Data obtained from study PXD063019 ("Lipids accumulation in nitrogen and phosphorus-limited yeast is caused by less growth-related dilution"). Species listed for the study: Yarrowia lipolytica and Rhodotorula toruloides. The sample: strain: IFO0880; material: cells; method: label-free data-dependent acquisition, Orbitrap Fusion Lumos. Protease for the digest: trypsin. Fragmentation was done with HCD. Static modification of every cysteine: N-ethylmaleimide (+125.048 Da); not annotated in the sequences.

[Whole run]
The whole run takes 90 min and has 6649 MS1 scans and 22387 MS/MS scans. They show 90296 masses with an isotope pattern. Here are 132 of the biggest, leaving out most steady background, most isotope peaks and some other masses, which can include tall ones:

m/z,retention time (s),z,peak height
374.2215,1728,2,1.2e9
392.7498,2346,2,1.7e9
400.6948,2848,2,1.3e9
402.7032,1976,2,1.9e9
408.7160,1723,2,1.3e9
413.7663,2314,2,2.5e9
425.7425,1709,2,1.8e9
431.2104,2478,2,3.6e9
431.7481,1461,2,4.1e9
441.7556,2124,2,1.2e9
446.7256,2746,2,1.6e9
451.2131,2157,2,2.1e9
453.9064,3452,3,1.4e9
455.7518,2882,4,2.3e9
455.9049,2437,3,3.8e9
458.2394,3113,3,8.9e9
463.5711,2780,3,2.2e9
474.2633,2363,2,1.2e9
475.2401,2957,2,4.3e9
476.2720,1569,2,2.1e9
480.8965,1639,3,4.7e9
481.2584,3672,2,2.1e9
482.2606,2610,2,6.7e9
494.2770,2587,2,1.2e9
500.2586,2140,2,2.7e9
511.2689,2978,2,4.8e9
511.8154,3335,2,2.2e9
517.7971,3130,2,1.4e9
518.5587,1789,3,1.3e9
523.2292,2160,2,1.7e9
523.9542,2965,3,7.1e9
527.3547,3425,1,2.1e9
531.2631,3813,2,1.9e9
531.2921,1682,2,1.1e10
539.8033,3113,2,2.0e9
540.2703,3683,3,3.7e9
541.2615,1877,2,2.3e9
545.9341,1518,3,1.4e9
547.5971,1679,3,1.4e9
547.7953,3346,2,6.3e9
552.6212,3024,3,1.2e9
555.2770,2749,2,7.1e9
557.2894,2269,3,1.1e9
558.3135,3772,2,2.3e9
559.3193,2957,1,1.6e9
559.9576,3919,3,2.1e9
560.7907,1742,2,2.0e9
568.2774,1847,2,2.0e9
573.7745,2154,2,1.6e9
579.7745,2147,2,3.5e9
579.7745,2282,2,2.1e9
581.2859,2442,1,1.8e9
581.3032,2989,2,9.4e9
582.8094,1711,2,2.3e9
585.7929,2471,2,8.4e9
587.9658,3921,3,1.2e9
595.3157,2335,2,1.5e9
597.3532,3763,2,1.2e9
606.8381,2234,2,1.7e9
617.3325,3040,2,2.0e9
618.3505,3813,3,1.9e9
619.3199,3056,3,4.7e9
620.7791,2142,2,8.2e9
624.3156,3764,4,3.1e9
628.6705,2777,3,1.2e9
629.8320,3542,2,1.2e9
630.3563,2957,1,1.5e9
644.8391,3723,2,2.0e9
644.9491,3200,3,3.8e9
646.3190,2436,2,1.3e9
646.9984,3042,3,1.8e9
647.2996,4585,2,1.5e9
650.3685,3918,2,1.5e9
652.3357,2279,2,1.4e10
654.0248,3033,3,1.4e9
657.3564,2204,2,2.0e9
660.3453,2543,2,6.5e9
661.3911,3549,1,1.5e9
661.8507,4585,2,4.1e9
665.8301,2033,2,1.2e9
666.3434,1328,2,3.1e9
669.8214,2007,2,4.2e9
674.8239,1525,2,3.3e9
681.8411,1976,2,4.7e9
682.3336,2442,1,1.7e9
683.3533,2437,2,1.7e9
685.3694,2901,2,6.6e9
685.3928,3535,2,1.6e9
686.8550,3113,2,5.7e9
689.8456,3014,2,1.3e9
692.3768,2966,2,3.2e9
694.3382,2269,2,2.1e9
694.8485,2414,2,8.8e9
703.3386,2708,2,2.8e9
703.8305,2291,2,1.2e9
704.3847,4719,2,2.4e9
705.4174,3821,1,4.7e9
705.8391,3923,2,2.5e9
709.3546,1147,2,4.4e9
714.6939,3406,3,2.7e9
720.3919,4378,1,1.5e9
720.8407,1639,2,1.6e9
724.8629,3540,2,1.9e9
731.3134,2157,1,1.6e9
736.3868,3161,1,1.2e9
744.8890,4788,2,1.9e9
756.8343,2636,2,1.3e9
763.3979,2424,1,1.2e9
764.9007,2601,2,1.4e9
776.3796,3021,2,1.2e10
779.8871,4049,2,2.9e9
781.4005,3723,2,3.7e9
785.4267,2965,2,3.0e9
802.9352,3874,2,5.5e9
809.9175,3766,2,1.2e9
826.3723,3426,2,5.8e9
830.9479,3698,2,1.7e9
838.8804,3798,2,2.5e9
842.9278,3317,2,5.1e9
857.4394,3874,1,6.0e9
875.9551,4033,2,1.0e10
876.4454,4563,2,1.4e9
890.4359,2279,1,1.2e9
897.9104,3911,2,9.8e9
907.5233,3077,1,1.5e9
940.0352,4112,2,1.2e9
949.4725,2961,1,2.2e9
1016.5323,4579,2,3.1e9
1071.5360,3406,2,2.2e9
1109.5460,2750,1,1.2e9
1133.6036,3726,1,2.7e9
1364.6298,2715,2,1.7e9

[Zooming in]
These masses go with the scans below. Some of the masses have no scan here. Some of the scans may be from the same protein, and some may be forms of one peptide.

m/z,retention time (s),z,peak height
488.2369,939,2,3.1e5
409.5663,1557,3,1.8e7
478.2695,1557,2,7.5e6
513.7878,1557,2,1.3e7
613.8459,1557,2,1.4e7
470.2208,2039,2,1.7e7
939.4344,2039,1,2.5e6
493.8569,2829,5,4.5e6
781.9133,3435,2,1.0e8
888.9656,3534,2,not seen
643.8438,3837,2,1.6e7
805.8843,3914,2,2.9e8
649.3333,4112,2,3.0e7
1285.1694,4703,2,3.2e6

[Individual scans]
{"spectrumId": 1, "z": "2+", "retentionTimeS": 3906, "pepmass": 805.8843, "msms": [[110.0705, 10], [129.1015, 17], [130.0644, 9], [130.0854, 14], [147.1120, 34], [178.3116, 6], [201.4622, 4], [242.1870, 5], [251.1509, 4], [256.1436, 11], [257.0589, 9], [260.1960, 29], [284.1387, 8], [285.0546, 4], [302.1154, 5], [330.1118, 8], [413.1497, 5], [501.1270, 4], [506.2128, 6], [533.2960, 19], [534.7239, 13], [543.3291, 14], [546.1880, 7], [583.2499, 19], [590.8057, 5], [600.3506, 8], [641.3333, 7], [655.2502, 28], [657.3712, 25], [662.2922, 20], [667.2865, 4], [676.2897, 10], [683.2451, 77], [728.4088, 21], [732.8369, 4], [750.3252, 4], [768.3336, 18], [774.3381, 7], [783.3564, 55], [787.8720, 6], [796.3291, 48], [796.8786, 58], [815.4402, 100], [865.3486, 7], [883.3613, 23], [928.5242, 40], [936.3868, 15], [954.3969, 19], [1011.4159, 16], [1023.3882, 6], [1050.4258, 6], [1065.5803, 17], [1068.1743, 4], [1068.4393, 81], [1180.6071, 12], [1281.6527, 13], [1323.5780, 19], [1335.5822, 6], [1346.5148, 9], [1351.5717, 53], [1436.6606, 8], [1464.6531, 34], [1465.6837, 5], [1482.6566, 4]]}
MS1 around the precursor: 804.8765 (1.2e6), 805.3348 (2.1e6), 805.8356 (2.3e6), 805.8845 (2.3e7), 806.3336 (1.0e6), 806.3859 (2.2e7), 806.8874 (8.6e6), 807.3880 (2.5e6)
Best candidate: CTTDHISAGGPWLK
Confidence: confident
What each peak is: imm. H = 110.0705, y1-H2O = 129.1015, y1-NH3 = 130.0854, y1 = 147.1120, y2-H2O = 242.1870, int(HI) = 251.1509, int(PW-CO) = 256.1436, y2 = 260.1960, int(PW) = 284.1387, a2 = 302.1154, b2 = 330.1118, b3-H2O = 413.1497, b9(2+) = 506.2128, y10(2+) = 533.2960, b10(2+) = 534.7239, y4 = 543.3291, b4 = 546.1880, b11(2+) = 583.2499, y11(2+) = 590.8057, y5 = 600.3506, y12(2+) = 641.3333, a5 = 655.2502, y6 = 657.3712, b12-H2O(2+) = 667.2865, b12(2+) = 676.2897, b5 = 683.2451, y7 = 728.4088, b13(2+) = 732.8369, a6 = 768.3336, b6 = 796.3291, p-H2O(2+) = 796.8786, y8 = 815.4402, b7-H2O = 865.3486, b7 = 883.3613, y9 = 928.5242, b8-H2O = 936.3868, b8 = 954.3969, b9 = 1011.4159, b10-H2O = 1050.4258, y10 = 1065.5803, b10 = 1068.4393, y11 = 1180.6071, y12 = 1281.6527, a12 = 1323.5780, b12 = 1351.5717, a13 = 1436.6606, b13 = 1464.6531

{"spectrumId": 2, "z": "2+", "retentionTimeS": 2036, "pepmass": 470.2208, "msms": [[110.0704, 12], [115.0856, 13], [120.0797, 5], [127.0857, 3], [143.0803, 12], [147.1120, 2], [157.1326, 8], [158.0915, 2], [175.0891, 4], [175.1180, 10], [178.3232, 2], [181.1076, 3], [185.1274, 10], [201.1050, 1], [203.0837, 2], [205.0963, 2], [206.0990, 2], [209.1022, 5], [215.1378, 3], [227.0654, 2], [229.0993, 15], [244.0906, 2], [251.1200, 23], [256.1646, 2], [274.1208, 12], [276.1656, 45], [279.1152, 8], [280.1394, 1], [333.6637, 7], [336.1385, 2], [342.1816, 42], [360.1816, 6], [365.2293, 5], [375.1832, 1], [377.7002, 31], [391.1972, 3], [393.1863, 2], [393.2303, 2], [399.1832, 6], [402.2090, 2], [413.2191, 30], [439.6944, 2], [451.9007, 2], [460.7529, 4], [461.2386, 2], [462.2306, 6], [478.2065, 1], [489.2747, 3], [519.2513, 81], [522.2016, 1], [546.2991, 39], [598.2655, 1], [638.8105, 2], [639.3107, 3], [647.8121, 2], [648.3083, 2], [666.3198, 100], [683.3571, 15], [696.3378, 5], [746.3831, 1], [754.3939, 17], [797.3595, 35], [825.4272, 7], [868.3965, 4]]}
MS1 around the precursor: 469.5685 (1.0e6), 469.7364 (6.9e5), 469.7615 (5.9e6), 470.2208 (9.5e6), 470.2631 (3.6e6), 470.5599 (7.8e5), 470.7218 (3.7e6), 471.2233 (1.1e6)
Best candidate: AAMFGADTR
Confidence: confident
What each peak is: a2 = 115.0856, imm. F = 120.0797, b2 = 143.0803, y1-NH3 = 158.0915, int(AM-CO) = 175.0891, y1 = 175.1180, int(AM) = 203.0837, int(FG) = 205.0963, int(GAD) = 244.0906, y5-H2O(2+) = 251.1200, b3 = 274.1208, y2 = 276.1656, int(MF) = 279.1152, y6(2+) = 333.6637, int(MFG) = 336.1385, y3 = 391.1972, y7(2+) = 399.1832, y4 = 462.2306, b5 = 478.2065, y5 = 519.2513, y6-H2O = 648.3083, y6 = 666.3198, y7 = 797.3595, y8 = 868.3965

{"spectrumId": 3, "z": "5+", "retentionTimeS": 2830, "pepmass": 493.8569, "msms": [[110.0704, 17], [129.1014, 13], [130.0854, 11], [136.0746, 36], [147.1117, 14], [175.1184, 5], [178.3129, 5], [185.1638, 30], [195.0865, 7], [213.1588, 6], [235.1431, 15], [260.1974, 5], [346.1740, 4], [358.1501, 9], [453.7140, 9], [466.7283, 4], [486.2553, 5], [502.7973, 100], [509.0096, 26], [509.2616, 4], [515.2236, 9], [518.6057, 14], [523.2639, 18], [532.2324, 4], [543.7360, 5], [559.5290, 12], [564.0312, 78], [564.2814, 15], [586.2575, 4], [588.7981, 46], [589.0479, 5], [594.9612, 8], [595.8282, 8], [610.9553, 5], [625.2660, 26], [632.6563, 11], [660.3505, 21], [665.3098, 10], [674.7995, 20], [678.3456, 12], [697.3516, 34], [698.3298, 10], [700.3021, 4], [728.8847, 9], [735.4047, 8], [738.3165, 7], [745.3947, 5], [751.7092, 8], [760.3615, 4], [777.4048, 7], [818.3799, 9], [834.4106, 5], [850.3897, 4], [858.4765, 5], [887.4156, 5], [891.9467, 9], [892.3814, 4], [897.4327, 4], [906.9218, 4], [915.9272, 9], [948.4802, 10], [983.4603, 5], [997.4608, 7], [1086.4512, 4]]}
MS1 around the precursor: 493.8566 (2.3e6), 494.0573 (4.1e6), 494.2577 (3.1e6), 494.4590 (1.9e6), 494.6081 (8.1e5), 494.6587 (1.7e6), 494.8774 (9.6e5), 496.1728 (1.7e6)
Best candidate: IVYGHLDNPHEADIRPGASYLK
Confidence: confident
What each peak is: imm. H = 110.0704, y1-H2O = 129.1014, y1-NH3 = 130.0854, imm. Y = 136.0746, y1 = 147.1117, a2 = 185.1638, int(GH) = 195.0865, b2 = 213.1588, y2 = 260.1974, int(YGH) = 358.1501, y13(3+) = 486.2553, y9(2+) = 502.7973, y14(3+) = 518.6057, y16(3+) = 594.9612, y11(2+) = 595.8282, y17(3+) = 632.6563, y12(2+) = 660.3505, b12-NH3(2+) = 665.3098, y18(3+) = 678.3456, y19(3+) = 697.3516, y13(2+) = 728.8847, y7 = 735.4047, y20(3+) = 751.7092, y14(2+) = 777.4048, y16(2+) = 891.9467, y17(2+) = 948.4802

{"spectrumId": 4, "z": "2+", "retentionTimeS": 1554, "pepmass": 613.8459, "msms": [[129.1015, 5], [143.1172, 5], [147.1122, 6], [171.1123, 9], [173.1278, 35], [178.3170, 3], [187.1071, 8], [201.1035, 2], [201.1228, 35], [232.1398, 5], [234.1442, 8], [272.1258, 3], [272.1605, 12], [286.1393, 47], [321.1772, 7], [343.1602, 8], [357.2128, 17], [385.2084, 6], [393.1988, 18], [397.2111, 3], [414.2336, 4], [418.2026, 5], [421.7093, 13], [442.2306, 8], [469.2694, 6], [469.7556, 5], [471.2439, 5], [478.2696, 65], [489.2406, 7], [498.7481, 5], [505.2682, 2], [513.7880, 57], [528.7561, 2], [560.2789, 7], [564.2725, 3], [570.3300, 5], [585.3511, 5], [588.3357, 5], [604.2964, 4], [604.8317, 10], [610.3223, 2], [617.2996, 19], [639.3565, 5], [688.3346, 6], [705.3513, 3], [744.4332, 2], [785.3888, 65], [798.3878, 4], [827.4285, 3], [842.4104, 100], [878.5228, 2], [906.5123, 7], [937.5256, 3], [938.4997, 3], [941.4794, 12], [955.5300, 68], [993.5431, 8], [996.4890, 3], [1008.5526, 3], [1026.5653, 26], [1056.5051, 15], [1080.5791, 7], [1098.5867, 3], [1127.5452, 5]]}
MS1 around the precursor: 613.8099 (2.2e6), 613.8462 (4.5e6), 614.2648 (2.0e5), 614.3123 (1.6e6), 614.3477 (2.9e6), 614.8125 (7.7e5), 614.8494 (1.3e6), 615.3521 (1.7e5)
Best candidate: SLAPNRPGLSSK
Confidence: confident
What each peak is: y1-H2O = 129.1015, y1 = 147.1122, a2 = 173.1278, b2 = 201.1228, y2 = 234.1442, b3 = 272.1605, y3 = 321.1772, y9-H2O(2+) = 469.2694, y9-NH3(2+) = 469.7556, y9(2+) = 478.2696, y10-NH3(2+) = 505.2682, y10(2+) = 513.7880, y11(2+) = 570.3300, y6 = 588.3357, b6 = 639.3565, y7 = 744.4332, a9 = 878.5228, b9 = 906.5123, y9-H2O = 937.5256, y9-NH3 = 938.4997, y9 = 955.5300, b10 = 993.5431, y10-H2O = 1008.5526, y10 = 1026.5653, b11 = 1080.5791
Likely co-fragmented peptide: VADVGPAGAAGEGR [z=2] - b2 = 171.1123, y2 = 232.1398, b3 = 286.1393, b4 = 385.2084, y4 = 418.2026, b5 = 442.2306, y5 = 489.2406, y6 = 560.2789, b7 = 610.3223, y7 = 617.2996, y8 = 688.3346, y9 = 785.3888, y10 = 842.4104, y11 = 941.4794, y12 = 1056.5051, y13 = 1127.5452

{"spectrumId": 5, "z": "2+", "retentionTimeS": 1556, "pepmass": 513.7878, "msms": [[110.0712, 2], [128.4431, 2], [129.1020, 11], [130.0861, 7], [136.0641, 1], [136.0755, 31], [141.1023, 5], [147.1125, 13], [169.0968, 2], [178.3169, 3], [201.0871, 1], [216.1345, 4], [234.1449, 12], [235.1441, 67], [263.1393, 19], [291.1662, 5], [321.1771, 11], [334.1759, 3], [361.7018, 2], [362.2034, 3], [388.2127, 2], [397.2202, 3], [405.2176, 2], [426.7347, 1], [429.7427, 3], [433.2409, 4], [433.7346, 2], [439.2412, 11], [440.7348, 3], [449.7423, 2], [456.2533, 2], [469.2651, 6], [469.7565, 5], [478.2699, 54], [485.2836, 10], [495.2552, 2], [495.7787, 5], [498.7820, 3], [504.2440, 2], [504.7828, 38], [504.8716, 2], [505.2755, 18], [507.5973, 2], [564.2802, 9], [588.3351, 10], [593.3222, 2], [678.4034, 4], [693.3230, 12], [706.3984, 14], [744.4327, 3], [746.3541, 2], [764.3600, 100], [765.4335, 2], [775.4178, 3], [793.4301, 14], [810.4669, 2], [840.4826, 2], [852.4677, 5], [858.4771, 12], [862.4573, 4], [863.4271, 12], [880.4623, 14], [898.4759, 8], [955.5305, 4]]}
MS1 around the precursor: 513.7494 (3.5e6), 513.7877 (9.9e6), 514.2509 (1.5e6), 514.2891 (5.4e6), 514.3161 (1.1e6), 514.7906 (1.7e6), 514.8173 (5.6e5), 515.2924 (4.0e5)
Compared with scan 4, the neutral mass is about 200.12 Da lighter. The two peak together, so the shorter may have broken off the longer in the ion source. The peaks in common include that scan's y1, y2, y3, y6, y7, y9 and y9(2+). Shifted by that mass: scan 4's b6 to 439.2412 (b4 here), b9 to 706.3984 (b7 here), b10 to 793.4301 (b8 here), b11 to 880.4623 (b9 here).
Best candidate: APNRPGLSSK
Confidence: confident
What each peak is: y1-H2O = 129.1020, y1-NH3 = 130.0861, a2 = 141.1023, y1 = 147.1125, b2 = 169.0968, y2-H2O = 216.1345, y2 = 234.1449, y3 = 321.1771, b8-H2O(2+) = 388.2127, b8(2+) = 397.2202, y8(2+) = 429.7427, b4 = 439.2412, b9(2+) = 440.7348, y9-H2O(2+) = 469.2651, y9-NH3(2+) = 469.7565, y9(2+) = 478.2699, p-H2O(2+) = 504.7828, p-NH3(2+) = 505.2755, y6 = 588.3351, a7 = 678.4034, b7 = 706.3984, y7 = 744.4327, a8 = 765.4335, b8-H2O = 775.4178, b8 = 793.4301, a9 = 852.4677, y8 = 858.4771, b9-H2O = 862.4573, b9 = 880.4623, y9 = 955.5305

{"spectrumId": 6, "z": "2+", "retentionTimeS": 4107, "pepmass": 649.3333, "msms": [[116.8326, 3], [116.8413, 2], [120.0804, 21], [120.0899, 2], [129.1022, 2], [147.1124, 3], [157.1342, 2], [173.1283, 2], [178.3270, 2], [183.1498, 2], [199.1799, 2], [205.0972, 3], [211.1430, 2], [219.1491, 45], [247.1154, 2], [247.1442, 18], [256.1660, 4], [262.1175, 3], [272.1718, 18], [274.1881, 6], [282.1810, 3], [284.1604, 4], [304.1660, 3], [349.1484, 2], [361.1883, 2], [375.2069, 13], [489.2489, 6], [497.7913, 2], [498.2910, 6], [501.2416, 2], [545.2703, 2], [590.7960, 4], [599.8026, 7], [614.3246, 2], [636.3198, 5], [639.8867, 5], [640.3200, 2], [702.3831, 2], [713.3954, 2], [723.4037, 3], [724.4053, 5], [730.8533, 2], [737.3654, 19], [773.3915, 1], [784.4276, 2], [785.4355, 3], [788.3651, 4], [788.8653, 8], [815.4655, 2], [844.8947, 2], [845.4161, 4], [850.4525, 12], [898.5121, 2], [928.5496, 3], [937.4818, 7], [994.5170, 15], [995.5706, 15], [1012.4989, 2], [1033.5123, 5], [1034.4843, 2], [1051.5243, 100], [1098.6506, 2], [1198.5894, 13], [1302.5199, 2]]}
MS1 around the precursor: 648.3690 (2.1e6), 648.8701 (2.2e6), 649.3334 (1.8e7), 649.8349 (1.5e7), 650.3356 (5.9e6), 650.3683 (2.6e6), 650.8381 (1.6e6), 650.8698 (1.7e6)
Best candidate: VFGGSLTFNPMK
Confidence: confident
What each peak is: imm. F = 120.0804, y1-H2O = 129.1022, y1 = 147.1124, int(FG) = 205.0972, a2 = 219.1491, b2 = 247.1442, int(FN) = 262.1175, b3 = 304.1660, int(FGGS) = 349.1484, b4 = 361.1883, y3 = 375.2069, y4 = 489.2489, y11-H2O(2+) = 590.7960, y11(2+) = 599.8026, y5 = 636.3198, y6 = 737.3654, y7 = 850.4525, y8 = 937.4818, y10-H2O = 1033.5123, y10 = 1051.5243, y11 = 1198.5894

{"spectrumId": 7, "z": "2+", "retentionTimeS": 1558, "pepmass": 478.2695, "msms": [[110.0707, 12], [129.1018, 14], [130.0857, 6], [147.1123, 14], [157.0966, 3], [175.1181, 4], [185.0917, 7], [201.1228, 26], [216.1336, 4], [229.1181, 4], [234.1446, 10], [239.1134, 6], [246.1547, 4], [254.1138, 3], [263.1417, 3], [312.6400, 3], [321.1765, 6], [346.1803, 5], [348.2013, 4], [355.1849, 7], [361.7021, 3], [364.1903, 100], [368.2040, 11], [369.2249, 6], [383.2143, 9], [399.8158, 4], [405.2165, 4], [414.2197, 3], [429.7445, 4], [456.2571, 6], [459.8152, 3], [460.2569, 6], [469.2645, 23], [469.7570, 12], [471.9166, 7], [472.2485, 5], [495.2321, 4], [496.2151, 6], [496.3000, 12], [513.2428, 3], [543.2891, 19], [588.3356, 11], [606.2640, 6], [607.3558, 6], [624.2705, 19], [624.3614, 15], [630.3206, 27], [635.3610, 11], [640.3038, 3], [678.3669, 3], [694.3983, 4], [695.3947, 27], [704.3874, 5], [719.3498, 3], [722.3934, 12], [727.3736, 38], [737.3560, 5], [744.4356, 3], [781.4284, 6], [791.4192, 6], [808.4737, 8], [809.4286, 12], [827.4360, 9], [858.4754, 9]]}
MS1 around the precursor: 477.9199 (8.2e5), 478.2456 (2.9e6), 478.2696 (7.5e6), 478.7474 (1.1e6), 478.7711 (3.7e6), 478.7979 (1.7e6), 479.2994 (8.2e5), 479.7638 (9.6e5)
Relative to scan 5, this peptide measures about 71.04 Da lighter. The two peak together, so the shorter may have broken off the longer in the ion source. The peaks in common include that scan's y1, y2, y3, y6, y7, y8 and y8(2+). Shifted by that mass, divided by the ion's charge: that scan's b4 to 368.2040 (b3 here), b7 to 635.3610 (b6 here), b8 to 722.3934 (b7 here), b8(2+) to 361.7021 (b7(2+) here), b9 to 809.4286 (b8 here).
Best candidate: PNRPGLSSK
Confidence: confident
What each peak is: y1-H2O = 129.1018, y1-NH3 = 130.0857, y1 = 147.1123, y2-H2O = 216.1336, y2 = 234.1446, y3 = 321.1765, b7(2+) = 361.7021, b3 = 368.2040, b8(2+) = 405.2165, y8(2+) = 429.7445, p-H2O(2+) = 469.2645, p-NH3(2+) = 469.7570, y6 = 588.3356, b6 = 635.3610, a7 = 694.3983, b7-H2O = 704.3874, b7 = 722.3934, y7 = 744.4356, a8 = 781.4284, b8-H2O = 791.4192, b8 = 809.4286, y8 = 858.4754

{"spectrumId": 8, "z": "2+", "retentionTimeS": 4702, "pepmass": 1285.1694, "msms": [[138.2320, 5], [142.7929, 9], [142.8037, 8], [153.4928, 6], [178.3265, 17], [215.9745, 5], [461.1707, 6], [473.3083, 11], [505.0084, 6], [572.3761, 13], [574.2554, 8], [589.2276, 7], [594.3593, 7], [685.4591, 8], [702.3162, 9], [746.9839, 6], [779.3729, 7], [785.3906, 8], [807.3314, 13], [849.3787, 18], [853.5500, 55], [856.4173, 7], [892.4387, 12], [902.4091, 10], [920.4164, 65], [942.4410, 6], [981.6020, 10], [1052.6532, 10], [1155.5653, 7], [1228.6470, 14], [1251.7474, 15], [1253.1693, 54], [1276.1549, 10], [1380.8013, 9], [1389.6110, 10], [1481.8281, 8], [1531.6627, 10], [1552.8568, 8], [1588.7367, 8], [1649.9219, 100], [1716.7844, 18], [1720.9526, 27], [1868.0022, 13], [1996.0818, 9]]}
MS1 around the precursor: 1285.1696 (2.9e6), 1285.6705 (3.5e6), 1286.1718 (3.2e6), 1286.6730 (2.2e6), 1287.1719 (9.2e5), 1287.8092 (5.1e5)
Best candidate: LPSEM[+15.9949]GAFAPATEAQAQPALVNVLK
Confidence: confident
What each peak is: int(PSEM[+15.9949]) = 461.1707, y4 = 473.3083, y5 = 572.3761, b5 = 574.2554, int(PSEM[+15.9949]GA) = 589.2276, int(PALVNV) = 594.3593, y6 = 685.4591, b7 = 702.3162, b8 = 849.3787, y8 = 853.5500, b9-CH4SO = 856.4173, b9-H2O = 902.4091, b9 = 920.4164, y9 = 981.6020, y10 = 1052.6532, y24(2+) = 1228.6470, y12 = 1251.7474, p-CH4SO(2+) = 1253.1693, p-H2O(2+) = 1276.1549, y13 = 1380.8013, b14 = 1389.6110, y14 = 1481.8281, y15 = 1552.8568, b16 = 1588.7367, y16 = 1649.9219, b17 = 1716.7844, y17 = 1720.9526, y18 = 1868.0022, y20 = 1996.0818

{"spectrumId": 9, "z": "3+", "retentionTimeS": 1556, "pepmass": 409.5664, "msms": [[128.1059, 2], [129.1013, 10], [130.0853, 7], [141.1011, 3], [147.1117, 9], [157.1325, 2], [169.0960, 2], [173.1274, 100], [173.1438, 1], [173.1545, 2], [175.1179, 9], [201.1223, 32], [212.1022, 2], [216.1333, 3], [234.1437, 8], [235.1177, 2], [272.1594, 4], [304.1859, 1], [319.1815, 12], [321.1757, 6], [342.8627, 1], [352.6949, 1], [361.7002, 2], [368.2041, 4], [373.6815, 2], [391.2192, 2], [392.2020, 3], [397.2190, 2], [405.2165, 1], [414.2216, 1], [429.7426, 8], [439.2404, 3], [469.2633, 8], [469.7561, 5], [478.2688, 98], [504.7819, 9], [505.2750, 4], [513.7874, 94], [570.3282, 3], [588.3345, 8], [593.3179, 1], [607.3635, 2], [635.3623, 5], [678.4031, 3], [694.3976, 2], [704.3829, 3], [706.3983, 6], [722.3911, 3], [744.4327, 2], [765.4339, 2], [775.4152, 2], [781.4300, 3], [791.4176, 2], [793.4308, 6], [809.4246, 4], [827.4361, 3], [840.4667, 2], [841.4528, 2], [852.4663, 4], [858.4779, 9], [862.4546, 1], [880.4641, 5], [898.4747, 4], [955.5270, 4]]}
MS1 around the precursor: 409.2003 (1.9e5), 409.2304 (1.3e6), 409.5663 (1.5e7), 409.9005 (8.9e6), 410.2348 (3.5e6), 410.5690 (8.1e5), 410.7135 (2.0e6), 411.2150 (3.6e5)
The same neutral mass as scan 4, in a different charge state and at about the same time. Recurring here: scan 4's y2, y3, y6, y7, y9, y9(2+), y10(2+) and y11(2+).
Best candidate: SLAPNRPGLSSK
Confidence: confident
What each peak is: y1-H2O = 129.1013, y1-NH3 = 130.0853, int(AP-CO) = 141.1011, y1 = 147.1117, int(AP) = 169.0960, a2 = 173.1274, b2 = 201.1223, int(PN) = 212.1022, y2-H2O = 216.1333, y2 = 234.1437, b3 = 272.1594, y9(3+) = 319.1815, y3 = 321.1757, y10(3+) = 342.8627, int(PNR) = 368.2041, b8(2+) = 397.2190, y8(2+) = 429.7426, int(APNR) = 439.2404, y9-H2O(2+) = 469.2633, y9-NH3(2+) = 469.7561, y9(2+) = 478.2688, y10-H2O(2+) = 504.7819, y10-NH3(2+) = 505.2750, y10(2+) = 513.7874, y11(2+) = 570.3282, y6 = 588.3345, int(PNRPGL) = 635.3623, y7 = 744.4327, a8 = 765.4339, b8-H2O = 775.4152, b8 = 793.4308, y8-H2O = 840.4667, y8-NH3 = 841.4528, y8 = 858.4779, y9 = 955.5270

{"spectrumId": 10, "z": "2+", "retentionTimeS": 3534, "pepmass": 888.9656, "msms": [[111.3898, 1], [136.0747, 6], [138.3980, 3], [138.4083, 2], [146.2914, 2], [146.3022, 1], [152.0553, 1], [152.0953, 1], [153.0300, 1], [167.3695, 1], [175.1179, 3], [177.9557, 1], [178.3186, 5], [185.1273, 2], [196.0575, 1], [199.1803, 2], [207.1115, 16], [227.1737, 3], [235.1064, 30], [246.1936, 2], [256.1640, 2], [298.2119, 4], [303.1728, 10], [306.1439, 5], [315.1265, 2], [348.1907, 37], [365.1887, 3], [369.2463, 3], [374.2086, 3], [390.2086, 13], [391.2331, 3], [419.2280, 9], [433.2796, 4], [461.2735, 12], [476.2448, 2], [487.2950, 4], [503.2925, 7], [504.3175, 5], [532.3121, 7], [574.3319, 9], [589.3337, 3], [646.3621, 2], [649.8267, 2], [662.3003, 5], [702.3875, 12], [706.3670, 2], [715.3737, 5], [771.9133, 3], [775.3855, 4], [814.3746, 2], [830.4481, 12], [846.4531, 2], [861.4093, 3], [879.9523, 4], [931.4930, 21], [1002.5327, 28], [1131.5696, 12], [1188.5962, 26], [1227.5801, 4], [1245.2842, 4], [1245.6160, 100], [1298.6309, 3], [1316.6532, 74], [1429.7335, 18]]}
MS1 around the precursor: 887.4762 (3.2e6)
Best candidate: AYLLAGGEATQQALSGAR
Confidence: confident
What each peak is: imm. Y = 136.0747, y1 = 175.1179, int(LA) = 185.1273, int(LL-CO) = 199.1803, a2 = 207.1115, int(LL) = 227.1737, b2 = 235.1064, int(LLA) = 298.2119, y3 = 303.1728, int(AGGE) = 315.1265, b3 = 348.1907, y4 = 390.2086, a4 = 433.2796, b4 = 461.2735, y5 = 503.2925, a5 = 504.3175, b5 = 532.3121, y6 = 574.3319, b6 = 589.3337, b7 = 646.3621, y14-H2O(2+) = 649.8267, y7 = 702.3875, y15-H2O(2+) = 706.3670, y15(2+) = 715.3737, y16(2+) = 771.9133, y8 = 830.4481, p-H2O(2+) = 879.9523, y9 = 931.4930, y10 = 1002.5327, y11 = 1131.5696, y12 = 1188.5962, y13 = 1245.6160, y14-H2O = 1298.6309, y14 = 1316.6532, y15 = 1429.7335

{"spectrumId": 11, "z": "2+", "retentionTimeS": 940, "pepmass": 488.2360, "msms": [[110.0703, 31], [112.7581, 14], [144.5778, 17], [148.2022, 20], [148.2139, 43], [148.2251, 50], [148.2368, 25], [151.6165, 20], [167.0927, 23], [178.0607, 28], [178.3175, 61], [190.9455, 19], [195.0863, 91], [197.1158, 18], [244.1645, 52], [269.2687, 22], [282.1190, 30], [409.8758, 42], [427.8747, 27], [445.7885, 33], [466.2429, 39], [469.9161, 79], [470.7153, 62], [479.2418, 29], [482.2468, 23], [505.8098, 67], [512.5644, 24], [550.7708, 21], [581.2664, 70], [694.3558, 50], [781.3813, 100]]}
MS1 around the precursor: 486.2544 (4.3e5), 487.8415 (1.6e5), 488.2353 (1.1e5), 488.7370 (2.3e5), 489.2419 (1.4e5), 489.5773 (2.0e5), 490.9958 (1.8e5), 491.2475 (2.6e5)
Best candidate: GHSIN[+0.9840]YQR
Confidence: fairly confident
What each peak is: imm. H = 110.0703, a2 = 167.0927, b2 = 195.0863, b3 = 282.1190, y3 = 466.2429, y4 = 581.2664, y5 = 694.3558, y6 = 781.3813

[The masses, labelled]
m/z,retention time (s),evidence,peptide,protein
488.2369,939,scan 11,GHSIN[+0.9840]YQR,"Aconitate hydratase, mitochondrial (A0A2S9ZW40)"
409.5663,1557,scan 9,SLAPNRPGLSSK,RNA helicase (A0A0K3CK05)
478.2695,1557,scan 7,PNRPGLSSK,RNA helicase (A0A0K3CK05)
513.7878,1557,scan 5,APNRPGLSSK,RNA helicase (A0A0K3CK05)
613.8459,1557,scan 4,SLAPNRPGLSSK,RNA helicase (A0A0K3CK05)
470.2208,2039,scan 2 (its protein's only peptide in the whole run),AAMFGADTR,BY PROTMAP: gi|472587058|gb|EMS24557.1| tubulin-tyrosine ligase [Rhodosporidium toruloides NP11] gi|647394757|emb|CDR35991.1| RHTO0S01e11716g1_1 [Rhodosporidium toruloides] (A0A0K3CDV9) (rests on one peptide)
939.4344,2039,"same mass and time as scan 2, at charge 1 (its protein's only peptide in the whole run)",AAMFGADTR,BY PROTMAP: gi|472587058|gb|EMS24557.1| tubulin-tyrosine ligase [Rhodosporidium toruloides NP11] gi|647394757|emb|CDR35991.1| RHTO0S01e11716g1_1 [Rhodosporidium toruloides] (A0A0K3CDV9) (rests on one peptide)
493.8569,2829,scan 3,IVYGHLDNPHEADIRPGASYLK,"Aconitate hydratase, mitochondrial (A0A2S9ZW40)"
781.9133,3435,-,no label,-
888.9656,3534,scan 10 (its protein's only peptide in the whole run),AYLLAGGEATQQALSGAR,FGENESH: predicted gene_4.131 protein (A0A0K3C9Q9) (rests on one peptide)
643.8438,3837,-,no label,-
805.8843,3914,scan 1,CTTDHISAGGPWLK,"Aconitate hydratase, mitochondrial (A0A2S9ZW40)"
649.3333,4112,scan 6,VFGGSLTFNPMK,"Aconitate hydratase, mitochondrial (A0A2S9ZW40)"
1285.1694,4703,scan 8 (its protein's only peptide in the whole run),LPSEM[+15.9949]GAFAPATEAQAQPALVNVLK,BY PROTMAP: gi|342320542|gb|EGU12482.1| Parotid hormone [Rhodotorula glutinis ATCC 204091] (A0A0K3CH55) (rests on one peptide)

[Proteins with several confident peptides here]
- Scans 1, 3, 6 and 11: 4 peptides of Aconitate hydratase, mitochondrial (AAT19DRAFT_11624, A0A2S9ZW40). These scans cover residues 42-49, 71-92, 502-513 and 594-607 of its 783 residues.
- Scans 4, 5, 7 and 9: 3 peptides of RNA helicase (FGENESH: predicted gene_6.329, A0A0K3CK05). These scans cover residues 963-974 of its 1057 residues.